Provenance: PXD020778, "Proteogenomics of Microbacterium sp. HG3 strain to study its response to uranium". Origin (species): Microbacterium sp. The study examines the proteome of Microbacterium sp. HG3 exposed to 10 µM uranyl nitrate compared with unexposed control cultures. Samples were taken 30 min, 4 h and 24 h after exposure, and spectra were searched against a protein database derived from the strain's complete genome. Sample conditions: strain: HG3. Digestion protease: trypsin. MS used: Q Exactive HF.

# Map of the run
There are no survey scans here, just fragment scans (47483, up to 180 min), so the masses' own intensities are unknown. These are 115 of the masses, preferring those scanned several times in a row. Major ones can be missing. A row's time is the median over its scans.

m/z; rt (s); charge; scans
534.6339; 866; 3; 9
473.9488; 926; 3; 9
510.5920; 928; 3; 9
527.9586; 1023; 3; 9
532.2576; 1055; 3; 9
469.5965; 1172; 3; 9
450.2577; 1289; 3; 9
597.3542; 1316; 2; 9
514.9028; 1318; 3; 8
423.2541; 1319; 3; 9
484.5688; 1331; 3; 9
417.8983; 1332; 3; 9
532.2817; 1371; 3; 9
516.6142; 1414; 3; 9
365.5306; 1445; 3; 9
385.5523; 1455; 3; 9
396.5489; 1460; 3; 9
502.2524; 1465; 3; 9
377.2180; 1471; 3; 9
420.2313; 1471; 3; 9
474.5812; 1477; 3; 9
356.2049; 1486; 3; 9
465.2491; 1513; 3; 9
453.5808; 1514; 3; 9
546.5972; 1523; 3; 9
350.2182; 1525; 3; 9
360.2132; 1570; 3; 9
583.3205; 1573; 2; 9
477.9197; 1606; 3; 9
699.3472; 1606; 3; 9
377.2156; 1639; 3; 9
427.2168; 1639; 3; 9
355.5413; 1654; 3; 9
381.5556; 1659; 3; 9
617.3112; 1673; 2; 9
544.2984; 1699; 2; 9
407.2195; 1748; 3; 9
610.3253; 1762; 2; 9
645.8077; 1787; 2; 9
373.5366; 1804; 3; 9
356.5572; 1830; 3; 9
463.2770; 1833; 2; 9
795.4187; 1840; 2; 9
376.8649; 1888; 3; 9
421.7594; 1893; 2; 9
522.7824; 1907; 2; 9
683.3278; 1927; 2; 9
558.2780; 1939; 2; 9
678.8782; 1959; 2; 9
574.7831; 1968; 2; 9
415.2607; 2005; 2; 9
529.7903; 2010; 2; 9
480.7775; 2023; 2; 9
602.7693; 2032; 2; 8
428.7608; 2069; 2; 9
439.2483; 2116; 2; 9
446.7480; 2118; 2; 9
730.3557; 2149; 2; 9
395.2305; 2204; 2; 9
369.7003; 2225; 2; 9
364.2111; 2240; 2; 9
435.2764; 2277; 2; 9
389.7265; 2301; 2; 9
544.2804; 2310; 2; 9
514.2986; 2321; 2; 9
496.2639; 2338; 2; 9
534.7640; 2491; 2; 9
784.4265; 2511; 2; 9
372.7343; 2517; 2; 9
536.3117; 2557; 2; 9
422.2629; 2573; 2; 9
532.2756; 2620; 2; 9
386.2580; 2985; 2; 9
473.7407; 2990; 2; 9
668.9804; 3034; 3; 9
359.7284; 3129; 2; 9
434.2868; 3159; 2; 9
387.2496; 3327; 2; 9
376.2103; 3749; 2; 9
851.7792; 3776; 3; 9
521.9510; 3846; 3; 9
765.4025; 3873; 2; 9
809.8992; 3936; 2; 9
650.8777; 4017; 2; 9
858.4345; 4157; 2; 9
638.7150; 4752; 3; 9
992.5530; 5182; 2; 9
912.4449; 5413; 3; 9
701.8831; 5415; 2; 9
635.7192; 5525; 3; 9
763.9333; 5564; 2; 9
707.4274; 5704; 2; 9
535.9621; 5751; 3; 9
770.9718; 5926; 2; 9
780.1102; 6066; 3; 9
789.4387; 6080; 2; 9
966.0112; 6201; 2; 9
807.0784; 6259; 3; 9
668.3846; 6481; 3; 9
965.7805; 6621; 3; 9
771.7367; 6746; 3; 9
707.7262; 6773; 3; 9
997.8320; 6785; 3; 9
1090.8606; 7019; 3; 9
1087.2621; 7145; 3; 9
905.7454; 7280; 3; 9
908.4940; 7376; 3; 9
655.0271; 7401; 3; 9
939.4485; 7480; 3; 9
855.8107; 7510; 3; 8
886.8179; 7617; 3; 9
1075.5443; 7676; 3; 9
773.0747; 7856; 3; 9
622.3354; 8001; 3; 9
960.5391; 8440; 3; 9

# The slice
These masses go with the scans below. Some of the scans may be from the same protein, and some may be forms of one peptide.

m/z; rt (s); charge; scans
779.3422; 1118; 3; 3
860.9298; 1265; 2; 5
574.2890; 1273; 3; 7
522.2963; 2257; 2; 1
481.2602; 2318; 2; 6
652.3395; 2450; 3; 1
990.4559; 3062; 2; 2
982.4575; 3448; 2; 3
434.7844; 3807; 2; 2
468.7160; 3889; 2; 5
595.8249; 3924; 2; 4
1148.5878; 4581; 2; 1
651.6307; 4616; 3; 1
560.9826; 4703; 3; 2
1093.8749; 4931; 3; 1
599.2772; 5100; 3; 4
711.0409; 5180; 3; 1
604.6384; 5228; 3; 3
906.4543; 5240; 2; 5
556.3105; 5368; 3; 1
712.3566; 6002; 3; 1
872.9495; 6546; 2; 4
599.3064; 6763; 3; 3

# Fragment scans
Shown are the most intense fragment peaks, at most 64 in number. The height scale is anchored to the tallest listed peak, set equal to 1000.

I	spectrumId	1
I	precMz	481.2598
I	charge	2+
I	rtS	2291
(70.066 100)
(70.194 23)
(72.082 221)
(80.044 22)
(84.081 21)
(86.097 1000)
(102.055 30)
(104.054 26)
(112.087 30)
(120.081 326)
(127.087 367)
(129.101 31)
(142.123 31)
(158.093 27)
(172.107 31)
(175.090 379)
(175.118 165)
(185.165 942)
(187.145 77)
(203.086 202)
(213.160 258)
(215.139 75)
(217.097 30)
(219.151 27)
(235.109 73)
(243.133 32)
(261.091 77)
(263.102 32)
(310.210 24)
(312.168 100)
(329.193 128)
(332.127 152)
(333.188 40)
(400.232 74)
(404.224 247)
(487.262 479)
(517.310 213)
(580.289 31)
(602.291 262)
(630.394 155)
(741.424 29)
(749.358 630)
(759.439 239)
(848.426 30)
Candidate: LVFDSAPGR - 0.99
Interpreted peaks:
imm(P): 70.066
imm(V): 72.082
imm(L/I): 86.097
imm(R-NH3): 112.087
imm(F): 120.081
y1-NH3: 158.093
y1: 175.118
a2: 185.165
b2: 213.160
int(FD-CO): 235.109
int(FD): 263.102
y3-NH3: 312.168
y3: 329.193
y4: 400.232
y5: 487.262
y6: 602.291
y7: 749.358
y8: 848.426
Probably mixed in: AMELIAASR (2+, m/z 481.26): b2 203.086, b3 332.127, y3 333.188, y4 404.224, y5 517.310, y6 630.394, y7 759.439

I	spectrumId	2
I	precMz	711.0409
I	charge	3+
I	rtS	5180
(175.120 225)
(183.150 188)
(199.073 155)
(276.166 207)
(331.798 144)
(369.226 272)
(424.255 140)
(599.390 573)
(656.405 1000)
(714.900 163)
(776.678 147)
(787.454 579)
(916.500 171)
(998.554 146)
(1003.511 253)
Candidate: IGGLTIGAGTDTASEMGPLITR - 0.90
Interpreted peaks:
y1: 175.120
y2: 276.166
b5-H2O: 424.255
y5: 599.390
y6: 656.405
y7: 787.454
y8: 916.500
y9: 1003.511

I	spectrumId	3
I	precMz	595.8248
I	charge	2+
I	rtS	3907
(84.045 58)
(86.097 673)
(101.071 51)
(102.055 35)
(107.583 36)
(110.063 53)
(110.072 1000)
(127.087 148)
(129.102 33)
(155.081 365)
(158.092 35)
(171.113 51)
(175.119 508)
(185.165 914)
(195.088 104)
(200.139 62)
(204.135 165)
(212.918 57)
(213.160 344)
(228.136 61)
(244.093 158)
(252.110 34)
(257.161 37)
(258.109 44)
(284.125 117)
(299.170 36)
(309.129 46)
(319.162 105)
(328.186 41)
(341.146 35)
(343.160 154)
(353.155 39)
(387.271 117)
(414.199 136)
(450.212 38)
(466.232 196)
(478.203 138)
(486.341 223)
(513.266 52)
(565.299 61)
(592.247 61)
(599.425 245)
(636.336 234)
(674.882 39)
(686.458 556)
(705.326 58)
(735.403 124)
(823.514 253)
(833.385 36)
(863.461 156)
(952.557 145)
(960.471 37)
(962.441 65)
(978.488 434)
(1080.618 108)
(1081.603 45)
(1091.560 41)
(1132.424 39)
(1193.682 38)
Candidate: VLDGAVAVFDGK - 0.99
From: Elongation factor G (fusA, A0A4Y4B0X9, Microbacterium maritypicum)
Interpreted peaks:
imm(L/I): 86.097
y1-H2O: 129.102
a2: 185.165
y2: 204.135
b2: 213.160
int(GAV): 228.136
int(DGA): 244.093
int(GAVA): 299.170
y3: 319.162
b3: 328.186
int(DGAV): 343.160
y4: 466.232
y5: 565.299
y6: 636.336
y7: 735.403
y9: 863.461
y10-H2O: 960.471
y10: 978.488
y11: 1091.560

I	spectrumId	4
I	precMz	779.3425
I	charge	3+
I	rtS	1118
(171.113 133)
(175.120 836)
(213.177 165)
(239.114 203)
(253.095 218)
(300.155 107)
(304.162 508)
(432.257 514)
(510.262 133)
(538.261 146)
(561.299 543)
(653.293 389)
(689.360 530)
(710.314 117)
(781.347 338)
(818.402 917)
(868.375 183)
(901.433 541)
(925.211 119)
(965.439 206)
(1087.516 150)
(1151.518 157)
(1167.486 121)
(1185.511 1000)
Candidate: LGETHDGASTTDWM[Oxidation]EQEKER - 0.99
From: Elongation factor G (fusA, A0A4Y4B0X9, Microbacterium maritypicum)
Interpreted peaks:
b2: 171.113
y1: 175.120
int(TH): 239.114
int(HD): 253.095
b3: 300.155
y2: 304.162
y3: 432.257
b5: 538.261
y4: 561.299
b6: 653.293
y5: 689.360
b7: 710.314
b8: 781.347
y6: 818.402
b9: 868.375
y7-CH4SO: 901.433
y7: 965.439
y8-CH4SO: 1087.516
y8: 1151.518
b12-H2O: 1167.486
b12: 1185.511

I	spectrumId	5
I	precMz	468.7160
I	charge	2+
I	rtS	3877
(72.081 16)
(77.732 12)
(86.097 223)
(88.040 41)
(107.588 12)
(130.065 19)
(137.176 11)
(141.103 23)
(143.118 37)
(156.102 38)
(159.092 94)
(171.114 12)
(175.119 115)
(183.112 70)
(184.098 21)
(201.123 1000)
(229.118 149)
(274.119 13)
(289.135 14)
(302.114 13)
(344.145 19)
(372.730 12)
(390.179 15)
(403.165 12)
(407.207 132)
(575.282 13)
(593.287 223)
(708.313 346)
Candidate: DLDWTMR - 0.98
From: UDP-glucose 4-epimerase (MLI01_29230, A0A4Y4B8C2, Microbacterium maritypicum)
Interpreted peaks:
imm(L/I): 86.097
a1: 88.040
imm(W): 159.092
y1: 175.119
a2: 201.123
b2: 229.118
int(DW-CO): 274.119
y2-NH3: 289.135
int(DW): 302.114
b3: 344.145
y3-NH3: 390.179
y3: 407.207
y4: 593.287
y5: 708.313

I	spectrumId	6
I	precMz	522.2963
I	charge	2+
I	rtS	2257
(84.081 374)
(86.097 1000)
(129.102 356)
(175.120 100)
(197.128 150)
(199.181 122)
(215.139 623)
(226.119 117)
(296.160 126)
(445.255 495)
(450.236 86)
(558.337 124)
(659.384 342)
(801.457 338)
Candidate: ELAATLGVNR - 0.99
From: Aminotransferase class I/II-fold pyridoxal phosphate-dependent enzyme (F6W70_08660, A0AAD3X787, Microbacterium maritypicum)
Interpreted peaks:
imm(L/I): 86.097
y1: 175.120
a2: 215.139
b3-H2O: 296.160
y4: 445.255
y5: 558.337
y6: 659.384
y8: 801.457

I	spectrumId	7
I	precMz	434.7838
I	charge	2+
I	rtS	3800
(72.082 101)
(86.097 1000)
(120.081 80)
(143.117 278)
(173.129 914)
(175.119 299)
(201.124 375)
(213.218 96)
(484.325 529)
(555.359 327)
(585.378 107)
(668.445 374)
Candidate: SLLAPLVR - 0.99
Interpreted peaks:
imm(V): 72.082
imm(L/I): 86.097
a2: 173.129
y1: 175.119
b2: 201.124
y4: 484.325
y5: 555.359
y6: 668.445

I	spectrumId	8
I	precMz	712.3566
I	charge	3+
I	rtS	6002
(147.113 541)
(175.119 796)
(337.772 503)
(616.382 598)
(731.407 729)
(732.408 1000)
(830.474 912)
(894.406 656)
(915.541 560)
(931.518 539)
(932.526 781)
Candidate: M[Oxidation]DKLGADFYFTVDTIINR - 0.90
From: Elongation factor G (fusA, A0A4Y4B0X9, Microbacterium maritypicum)
Interpreted peaks:
y1: 175.119
y5: 616.382
y6: 731.407
y7: 830.474
b8: 894.406
y8: 931.518

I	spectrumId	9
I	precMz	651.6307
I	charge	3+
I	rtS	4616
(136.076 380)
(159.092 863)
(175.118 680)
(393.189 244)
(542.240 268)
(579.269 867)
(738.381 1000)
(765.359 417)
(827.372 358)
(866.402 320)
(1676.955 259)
Candidate: AFHGEVEGPYTWWSMR - 0.90
Interpreted peaks:
imm(Y): 136.076
imm(W): 159.092
y1: 175.118
y3: 393.189
b5: 542.240
y4: 579.269
y5: 765.359
b8: 827.372
y6: 866.402

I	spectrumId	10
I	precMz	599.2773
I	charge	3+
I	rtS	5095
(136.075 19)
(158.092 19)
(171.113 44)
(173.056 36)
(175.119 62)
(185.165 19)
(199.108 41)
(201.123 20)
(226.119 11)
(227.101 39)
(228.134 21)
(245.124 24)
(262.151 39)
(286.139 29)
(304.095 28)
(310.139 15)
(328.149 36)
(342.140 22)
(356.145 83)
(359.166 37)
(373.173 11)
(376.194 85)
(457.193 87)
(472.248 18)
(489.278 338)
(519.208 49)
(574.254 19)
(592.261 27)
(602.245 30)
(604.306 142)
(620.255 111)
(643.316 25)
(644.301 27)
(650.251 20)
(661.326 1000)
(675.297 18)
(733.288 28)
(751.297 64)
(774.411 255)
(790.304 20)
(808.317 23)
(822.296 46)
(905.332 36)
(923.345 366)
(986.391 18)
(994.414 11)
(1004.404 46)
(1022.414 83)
Candidate: TPEEYMGDVIGDLNSR - 0.99
From: Elongation factor G (fusA, A0A4Y4B0X9, Microbacterium maritypicum)
Interpreted peaks:
imm(Y): 136.075
y1-NH3: 158.092
a2: 171.113
int(GD): 173.056
y1: 175.119
b2: 199.108
int(PE): 227.101
int(LN): 228.134
y2-NH3: 245.124
y2: 262.151
int(IGD): 286.139
int(MGD): 304.095
b3-H2O: 310.139
b3: 328.149
int(PEE): 356.145
y3-NH3: 359.166
y3: 376.194
b4: 457.193
y4-NH3: 472.248
y4: 489.278
int(PEEY): 519.208
a5: 592.261
b5-H2O: 602.245
y5: 604.306
b5: 620.255
y6-H2O: 643.316
y6-NH3: 644.301
int(PEEYM): 650.251
y6: 661.326
b6-H2O: 733.288
b6: 751.297
y7: 774.411
b7-H2O: 790.304
b7: 808.317
b8-H2O: 905.332
b8: 923.345
a9: 994.414
b9-H2O: 1004.404
b9: 1022.414

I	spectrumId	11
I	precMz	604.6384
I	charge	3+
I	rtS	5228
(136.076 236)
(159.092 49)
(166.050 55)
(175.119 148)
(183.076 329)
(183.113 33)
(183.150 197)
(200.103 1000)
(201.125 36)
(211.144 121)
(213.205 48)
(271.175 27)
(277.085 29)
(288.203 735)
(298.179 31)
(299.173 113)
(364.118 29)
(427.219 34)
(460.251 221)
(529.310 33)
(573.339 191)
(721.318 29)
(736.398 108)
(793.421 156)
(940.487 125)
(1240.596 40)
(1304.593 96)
Candidate: AQVPLSEM[Oxidation]FGYIGDLR - 0.99
From: Elongation factor G (fusA, A0A4Y4B0X9, Microbacterium maritypicum)
Interpreted peaks:
imm(Y): 136.076
y1: 175.119
b2-NH3: 183.076
int(LS-H2O): 183.113
int(PL-CO): 183.150
b2: 200.103
int(LS): 201.125
int(PL): 211.144
a3: 271.175
int(EM[Oxidation]): 277.085
y2: 288.203
int(PLS): 298.179
b3: 299.173
int(SEM[Oxidation]): 364.118
int(PLSE): 427.219
y4: 460.251
y5: 573.339
int(PLSEM[Oxidation]F): 721.318
y6: 736.398
y7: 793.421
y8: 940.487

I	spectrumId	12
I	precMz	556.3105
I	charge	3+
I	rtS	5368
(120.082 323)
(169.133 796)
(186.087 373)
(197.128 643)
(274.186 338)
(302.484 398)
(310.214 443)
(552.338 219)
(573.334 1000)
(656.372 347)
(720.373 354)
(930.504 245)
Candidate: ANPVLLEPLM[Oxidation]AVEVR - 0.90
From: Elongation factor G (fusA, A0A4Y4B0X9, Microbacterium maritypicum)
Interpreted peaks:
int(PV-CO): 169.133
b2: 186.087
int(PV): 197.128
y2: 274.186
int(PVL): 310.214
int(PVLLE): 552.338
y5: 573.334
y6-CH4SO: 656.372
y6: 720.373
y8: 930.504

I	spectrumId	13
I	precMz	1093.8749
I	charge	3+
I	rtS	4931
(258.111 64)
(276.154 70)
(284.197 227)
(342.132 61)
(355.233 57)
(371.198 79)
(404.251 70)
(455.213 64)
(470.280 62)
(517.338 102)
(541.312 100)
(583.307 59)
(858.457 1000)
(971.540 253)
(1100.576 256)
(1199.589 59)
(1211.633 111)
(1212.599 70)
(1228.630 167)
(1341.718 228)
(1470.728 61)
Candidate: ALVWAGDSKGDVTMGASYEIQEIPEDLKEK - 0.75; or ALVWAGDAKGDVTM[Oxidation]GASYEIQEIPEDLKEK - 0.10
From: Elongation factor G (fusA, A0A4Y4B0X9, Microbacterium maritypicum), if the peptide is right
Interpreted peaks, taking the likeliest candidate:
y2: 276.154
b3: 284.197
int(PED): 342.132
y3: 404.251
int(IPED): 455.213
b4: 470.280
y4: 517.338
b5: 541.312
int(PEDLK): 583.307
y7: 858.457
y8: 971.540
y9: 1100.576
b12: 1199.589
y10-NH3: 1211.633
y10: 1228.630
y11: 1341.718
b15-H2O: 1470.728

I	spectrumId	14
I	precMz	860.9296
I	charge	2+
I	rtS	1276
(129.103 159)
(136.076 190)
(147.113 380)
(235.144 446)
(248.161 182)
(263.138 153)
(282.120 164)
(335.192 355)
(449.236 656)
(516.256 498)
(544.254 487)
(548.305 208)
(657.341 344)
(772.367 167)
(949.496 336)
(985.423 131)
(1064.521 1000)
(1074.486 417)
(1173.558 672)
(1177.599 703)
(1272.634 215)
Candidate: VYSGHLDSGSAVVNSTK - 0.99
From: Elongation factor G (fusA, A0A4Y4B0X9, Microbacterium maritypicum)
Interpreted peaks:
y1-H2O: 129.103
imm(Y): 136.076
y1: 147.113
a2: 235.144
y2: 248.161
b2: 263.138
int(SGH): 282.120
y3: 335.192
y4: 449.236
a5: 516.256
b5: 544.254
y5: 548.305
b6: 657.341
b7: 772.367
y10: 949.496
b10-H2O: 985.423
y11: 1064.521
b11: 1074.486
b12: 1173.558
y12: 1177.599
b13: 1272.634

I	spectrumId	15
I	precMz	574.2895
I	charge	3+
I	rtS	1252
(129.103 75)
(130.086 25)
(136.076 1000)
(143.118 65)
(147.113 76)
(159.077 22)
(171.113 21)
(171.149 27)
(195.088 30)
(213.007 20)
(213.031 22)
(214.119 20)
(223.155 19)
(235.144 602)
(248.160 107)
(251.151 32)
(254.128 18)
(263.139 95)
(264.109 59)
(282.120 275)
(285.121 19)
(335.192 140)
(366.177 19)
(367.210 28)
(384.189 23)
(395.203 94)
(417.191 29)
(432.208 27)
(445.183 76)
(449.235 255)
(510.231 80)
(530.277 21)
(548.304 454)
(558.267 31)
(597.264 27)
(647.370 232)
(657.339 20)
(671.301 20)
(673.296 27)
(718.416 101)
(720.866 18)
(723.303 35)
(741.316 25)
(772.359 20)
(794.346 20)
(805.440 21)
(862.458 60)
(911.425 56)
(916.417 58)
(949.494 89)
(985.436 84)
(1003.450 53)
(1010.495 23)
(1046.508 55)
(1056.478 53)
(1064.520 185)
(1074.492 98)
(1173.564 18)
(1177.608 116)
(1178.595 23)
Same neutral mass as scan 14, at another charge and at about the same time. Shared peaks include scan 14's y1, y2, y3, y4, y5, y10, y11 and y12.
Candidate: VYSGHLDSGSAVVNSTK - 0.99
From: Elongation factor G (fusA, A0A4Y4B0X9, Microbacterium maritypicum)
Interpreted peaks:
y1-H2O: 129.103
y1-NH3: 130.086
imm(Y): 136.076
int(AV-CO): 143.118
y1: 147.113
int(SA): 159.077
int(AV): 171.113
int(GH): 195.088
int(VN): 214.119
int(HL-CO): 223.155
a2: 235.144
y2: 248.160
int(HL): 251.151
b2: 263.139
int(SGH-H2O): 264.109
int(SGH): 282.120
y3: 335.192
int(HLD): 366.177
int(SGHL): 395.203
y4-NH3: 432.208
int(YSGH): 445.183
y4: 449.235
y5: 548.304
y6: 647.370
b6: 657.339
y7: 718.416
b7: 772.359
y8: 805.440
y9: 862.458
b9: 916.417
y10: 949.494
b10-H2O: 985.436
b10: 1003.450
y11-H2O: 1046.508
b11-H2O: 1056.478
y11: 1064.520
b11: 1074.492
b12: 1173.564
y12: 1177.608

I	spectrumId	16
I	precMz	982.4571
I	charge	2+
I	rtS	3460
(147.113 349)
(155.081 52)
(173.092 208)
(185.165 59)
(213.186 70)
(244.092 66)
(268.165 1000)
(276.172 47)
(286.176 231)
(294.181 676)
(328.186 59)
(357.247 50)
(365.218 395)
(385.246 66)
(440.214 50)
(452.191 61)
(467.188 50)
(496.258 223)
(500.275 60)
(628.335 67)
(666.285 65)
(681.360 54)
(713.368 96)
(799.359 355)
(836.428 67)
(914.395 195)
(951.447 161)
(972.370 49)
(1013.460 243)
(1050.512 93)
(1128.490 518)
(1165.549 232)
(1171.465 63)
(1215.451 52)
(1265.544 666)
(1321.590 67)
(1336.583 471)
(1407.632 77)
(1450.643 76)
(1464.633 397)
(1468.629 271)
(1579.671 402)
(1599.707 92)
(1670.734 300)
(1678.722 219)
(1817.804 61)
Candidate: ATIVDGAAHDVDSSEMAFK - 0.99
From: Elongation factor G (fusA, A0A4Y4B0X9, Microbacterium maritypicum)
Interpreted peaks:
y1: 147.113
b2-H2O: 155.081
b2: 173.092
int(DGA): 244.092
b3-H2O: 268.165
y2-H2O: 276.172
b3: 286.176
y2: 294.181
int(IVD): 328.186
a4: 357.247
y3: 365.218
b4: 385.246
int(HDVD): 467.188
y4: 496.258
b5: 500.275
b7: 628.335
b8-H2O: 681.360
y7: 799.359
b9: 836.428
y8: 914.395
b10: 951.447
y9: 1013.460
b11: 1050.512
y10: 1128.490
b12: 1165.549
y11: 1265.544
b14-H2O: 1321.590
y12: 1336.583
y13: 1407.632
b15-H2O: 1450.643
y14: 1464.633
y15: 1579.671
b16: 1599.707
b17: 1670.734
y16: 1678.722
b18: 1817.804

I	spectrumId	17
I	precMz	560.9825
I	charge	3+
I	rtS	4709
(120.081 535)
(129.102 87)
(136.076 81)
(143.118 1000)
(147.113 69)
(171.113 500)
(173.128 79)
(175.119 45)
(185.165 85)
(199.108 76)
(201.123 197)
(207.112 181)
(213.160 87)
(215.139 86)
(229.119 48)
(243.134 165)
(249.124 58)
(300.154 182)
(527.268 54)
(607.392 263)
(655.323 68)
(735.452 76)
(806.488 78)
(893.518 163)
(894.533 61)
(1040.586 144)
Candidate: GLEVIEFSAGAPHLLK - 0.99
Interpreted peaks:
imm(F): 120.081
y1-H2O: 129.102
a2: 143.118
y1: 147.113
b2: 171.113
int(VI-CO): 185.165
int(EV-CO): 201.123
int(VI): 213.160
int(LE-CO): 215.139
int(EV): 229.119
int(LE): 243.134
b3: 300.154
y5: 607.392
y7: 735.452
y8: 806.488
y9: 893.518
y10: 1040.586

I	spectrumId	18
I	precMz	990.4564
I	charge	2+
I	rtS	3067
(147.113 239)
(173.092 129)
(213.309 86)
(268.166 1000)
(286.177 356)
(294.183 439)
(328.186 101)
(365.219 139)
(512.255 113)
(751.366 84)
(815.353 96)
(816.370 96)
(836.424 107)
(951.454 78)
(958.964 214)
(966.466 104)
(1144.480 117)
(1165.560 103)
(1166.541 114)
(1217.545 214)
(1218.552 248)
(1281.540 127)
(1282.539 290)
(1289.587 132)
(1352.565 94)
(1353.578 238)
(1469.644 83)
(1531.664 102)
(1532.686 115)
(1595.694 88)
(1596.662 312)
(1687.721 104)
Relative to scan 16, the neutral mass is about 16.00 Da heavier. The peaks in common include scan 16's b2, b3, b9, b10, b12, y1, y2 and y3. Moved by the same mass: that scan's y4 to 512.255, y7 to 815.353, y10 to 1144.480, y11 to 1281.540, y12 to 1352.565.
Candidate: ATIVDGAAHDVDSSEM[Oxidation]AFK - 0.99
From: Elongation factor G (fusA, A0A4Y4B0X9, Microbacterium maritypicum)
Interpreted peaks:
y1: 147.113
b2: 173.092
b3-H2O: 268.166
b3: 286.177
y2: 294.183
int(IVD): 328.186
y3: 365.219
y4: 512.255
y7-CH4SO: 751.366
y7: 815.353
b9: 836.424
b10: 951.454
y10: 1144.480
b12: 1165.560
y11-CH4SO: 1217.545
y11-CH4SO isotope: 1218.552
y11: 1281.540
y12: 1352.565
y15-CH4SO: 1531.664
y15: 1595.694

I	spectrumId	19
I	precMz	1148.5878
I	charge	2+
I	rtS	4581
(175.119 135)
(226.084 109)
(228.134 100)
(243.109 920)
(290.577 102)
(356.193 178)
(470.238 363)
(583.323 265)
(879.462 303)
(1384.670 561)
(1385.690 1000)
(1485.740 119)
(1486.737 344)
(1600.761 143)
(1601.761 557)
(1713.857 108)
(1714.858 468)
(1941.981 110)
Candidate: NQINIIDTPGHVDFTVEVER - 0.90
From: Elongation factor G (fusA, A0A4Y4B0X9, Microbacterium maritypicum)
Interpreted peaks:
y1: 175.119
b2-NH3: 226.084
int(IN): 228.134
b2: 243.109
b3: 356.193
b4: 470.238
b5: 583.323
y7: 879.462
y12: 1384.670
y13: 1485.740
y14: 1600.761
y15: 1713.857

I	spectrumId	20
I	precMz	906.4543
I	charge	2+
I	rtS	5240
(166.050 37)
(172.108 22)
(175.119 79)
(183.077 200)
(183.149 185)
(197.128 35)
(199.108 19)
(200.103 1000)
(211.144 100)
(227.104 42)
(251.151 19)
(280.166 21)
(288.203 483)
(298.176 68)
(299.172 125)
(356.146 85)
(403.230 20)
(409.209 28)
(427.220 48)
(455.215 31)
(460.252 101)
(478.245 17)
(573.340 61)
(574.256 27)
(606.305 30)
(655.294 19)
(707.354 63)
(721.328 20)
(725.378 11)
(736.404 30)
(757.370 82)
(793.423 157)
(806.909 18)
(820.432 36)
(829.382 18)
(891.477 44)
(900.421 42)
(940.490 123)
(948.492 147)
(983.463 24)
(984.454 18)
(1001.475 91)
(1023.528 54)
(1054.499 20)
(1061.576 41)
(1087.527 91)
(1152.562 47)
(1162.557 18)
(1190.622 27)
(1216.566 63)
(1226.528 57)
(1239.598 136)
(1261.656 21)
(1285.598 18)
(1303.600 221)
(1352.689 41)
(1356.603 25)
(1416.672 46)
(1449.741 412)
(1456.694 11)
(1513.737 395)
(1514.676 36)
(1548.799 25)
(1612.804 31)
The same neutral mass as scan 11, at another charge and at about the same time. The peaks in common include scan 11's b3, y1, y2, y4, y5, y6, y7 and y8.
Candidate: AQVPLSEM[Oxidation]FGYIGDLR - 0.99
From: Elongation factor G (fusA, A0A4Y4B0X9, Microbacterium maritypicum)
Interpreted peaks:
a2: 172.108
y1: 175.119
b2-NH3: 183.077
int(PL-CO): 183.149
int(VP): 197.128
b2: 200.103
int(PL): 211.144
int(PLS-H2O): 280.166
y2: 288.203
int(PLS): 298.176
b3: 299.172
y3: 403.230
int(PLSE): 427.220
y4: 460.252
y5: 573.340
int(PLSEM[Oxidation]): 574.256
int(PLSEM[Oxidation]F): 721.328
b7: 725.378
y6: 736.404
y13 2+: 757.370
y7: 793.423
y14 2+: 806.909
y8: 940.490
b9-H2O: 1001.475
y9-CH4SO: 1023.528
y9: 1087.527
y10-CH4SO: 1152.562
y10: 1216.566
y11-CH4SO: 1239.598
y11-H2O: 1285.598
y11: 1303.600
y12-CH4SO: 1352.689
y12: 1416.672
y13-CH4SO: 1449.741
y13: 1513.737
y14-CH4SO: 1548.799
y14: 1612.804

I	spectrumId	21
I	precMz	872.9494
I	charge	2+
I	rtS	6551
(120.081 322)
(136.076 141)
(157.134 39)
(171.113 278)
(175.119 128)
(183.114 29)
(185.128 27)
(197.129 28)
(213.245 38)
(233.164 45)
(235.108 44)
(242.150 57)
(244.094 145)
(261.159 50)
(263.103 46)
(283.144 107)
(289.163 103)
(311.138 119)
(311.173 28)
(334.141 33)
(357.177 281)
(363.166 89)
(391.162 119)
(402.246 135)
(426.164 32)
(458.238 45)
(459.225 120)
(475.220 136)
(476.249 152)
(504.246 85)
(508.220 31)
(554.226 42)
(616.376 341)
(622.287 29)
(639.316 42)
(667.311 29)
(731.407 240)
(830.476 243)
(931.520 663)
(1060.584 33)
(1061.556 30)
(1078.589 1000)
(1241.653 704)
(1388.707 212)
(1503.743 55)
Compared with scan 8, this peptide measures about 390.16 Da lighter. Recurring here: scan 8's y1, y5, y6, y7 and y8. Moved by the same mass: scan 8's b8 to 504.246 (b5 here).
Candidate: LGADFYFTVDTIINR - 0.99
From: Elongation factor G (fusA, A0A4Y4B0X9, Microbacterium maritypicum)
Interpreted peaks:
imm(F): 120.081
imm(Y): 136.076
b2: 171.113
y1: 175.119
int(DF-CO): 235.108
b3: 242.150
int(GAD): 244.094
int(DF): 263.103
int(FY-CO): 283.144
y2: 289.163
int(FY): 311.138
int(ADF): 334.141
b4: 357.177
int(GADF): 391.162
y3: 402.246
int(DFY): 426.164
a5: 476.249
b5: 504.246
y5: 616.376
a6: 639.316
b6: 667.311
y6: 731.407
y7: 830.476
y8: 931.520
y9-H2O: 1060.584
y9-NH3: 1061.556
y9: 1078.589
y10: 1241.653
y12: 1503.743

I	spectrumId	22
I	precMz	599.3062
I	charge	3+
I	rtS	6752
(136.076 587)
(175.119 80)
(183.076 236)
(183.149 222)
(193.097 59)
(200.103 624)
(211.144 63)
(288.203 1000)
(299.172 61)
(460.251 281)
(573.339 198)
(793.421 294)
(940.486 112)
Against scan 11, the neutral mass is about 16.00 Da lighter. Recurring here: scan 11's b2, b3, y1, y2, y4, y5, y7 and y8.
Candidate: AQVPLSEMFGYIGDLR - 0.99
From: Elongation factor G (fusA, A0A4Y4B0X9, Microbacterium maritypicum)
Interpreted peaks:
imm(Y): 136.076
y1: 175.119
b2-NH3: 183.076
int(PL-CO): 183.149
b2: 200.103
int(PL): 211.144
y2: 288.203
b3: 299.172
y4: 460.251
y5: 573.339
y7: 793.421
y8: 940.486

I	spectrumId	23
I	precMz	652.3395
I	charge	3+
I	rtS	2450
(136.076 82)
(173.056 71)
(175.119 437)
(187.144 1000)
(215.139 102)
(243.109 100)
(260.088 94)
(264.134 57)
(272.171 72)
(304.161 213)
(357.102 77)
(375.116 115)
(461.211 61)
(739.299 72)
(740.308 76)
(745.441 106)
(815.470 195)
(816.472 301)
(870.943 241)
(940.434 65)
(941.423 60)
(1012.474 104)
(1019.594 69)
Candidate: not identified

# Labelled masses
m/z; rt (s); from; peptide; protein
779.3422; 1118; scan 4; LGETHDGASTTDWM[Oxidation]EQEKER; fusA
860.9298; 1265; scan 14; VYSGHLDSGSAVVNSTK; fusA
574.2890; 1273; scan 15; VYSGHLDSGSAVVNSTK; fusA
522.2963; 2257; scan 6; ELAATLGVNR; Aminotransferase class I/II-fold pyridoxal phosphate-dependent enzyme (A0AAD3X787)
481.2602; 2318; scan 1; LVFDSAPGR; -
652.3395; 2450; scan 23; unknown; -
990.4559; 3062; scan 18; ATIVDGAAHDVDSSEM[Oxidation]AFK; fusA
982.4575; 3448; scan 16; ATIVDGAAHDVDSSEMAFK; fusA
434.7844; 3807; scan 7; SLLAPLVR; -
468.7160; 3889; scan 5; DLDWTMR; UDP-glucose 4-epimerase (A0A4Y4B8C2)
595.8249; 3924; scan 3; VLDGAVAVFDGK; fusA
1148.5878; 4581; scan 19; NQINIIDTPGHVDFTVEVER; fusA
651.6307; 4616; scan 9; AFHGEVEGPYTWWSMR; -
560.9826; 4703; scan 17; GLEVIEFSAGAPHLLK; -
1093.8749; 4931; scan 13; ALVWAGDSKGDVTMGASYEIQEIPEDLKEK (uncertain); fusA, if the peptide is right
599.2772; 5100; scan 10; TPEEYMGDVIGDLNSR; fusA
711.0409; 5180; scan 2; IGGLTIGAGTDTASEMGPLITR; -
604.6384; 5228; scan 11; AQVPLSEM[Oxidation]FGYIGDLR; fusA
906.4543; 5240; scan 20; AQVPLSEM[Oxidation]FGYIGDLR; fusA
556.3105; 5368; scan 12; ANPVLLEPLM[Oxidation]AVEVR; fusA
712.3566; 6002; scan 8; M[Oxidation]DKLGADFYFTVDTIINR; fusA
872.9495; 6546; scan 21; LGADFYFTVDTIINR; fusA
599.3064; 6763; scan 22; AQVPLSEMFGYIGDLR; fusA

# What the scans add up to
- Scans 3, 4, 8, 10, 11, 12, 14, 15, 16, 18, 19, 20, 21 and 22: 10 peptides of Elongation factor G (fusA, A0A4Y4B0X9, Microbacterium maritypicum). These scans cover residues 42-61, 77-96, 100-111, 139-156, 338-354, 575-593, 607-637 and 655-670 of its 704 residues. Scan 13 may belong here too.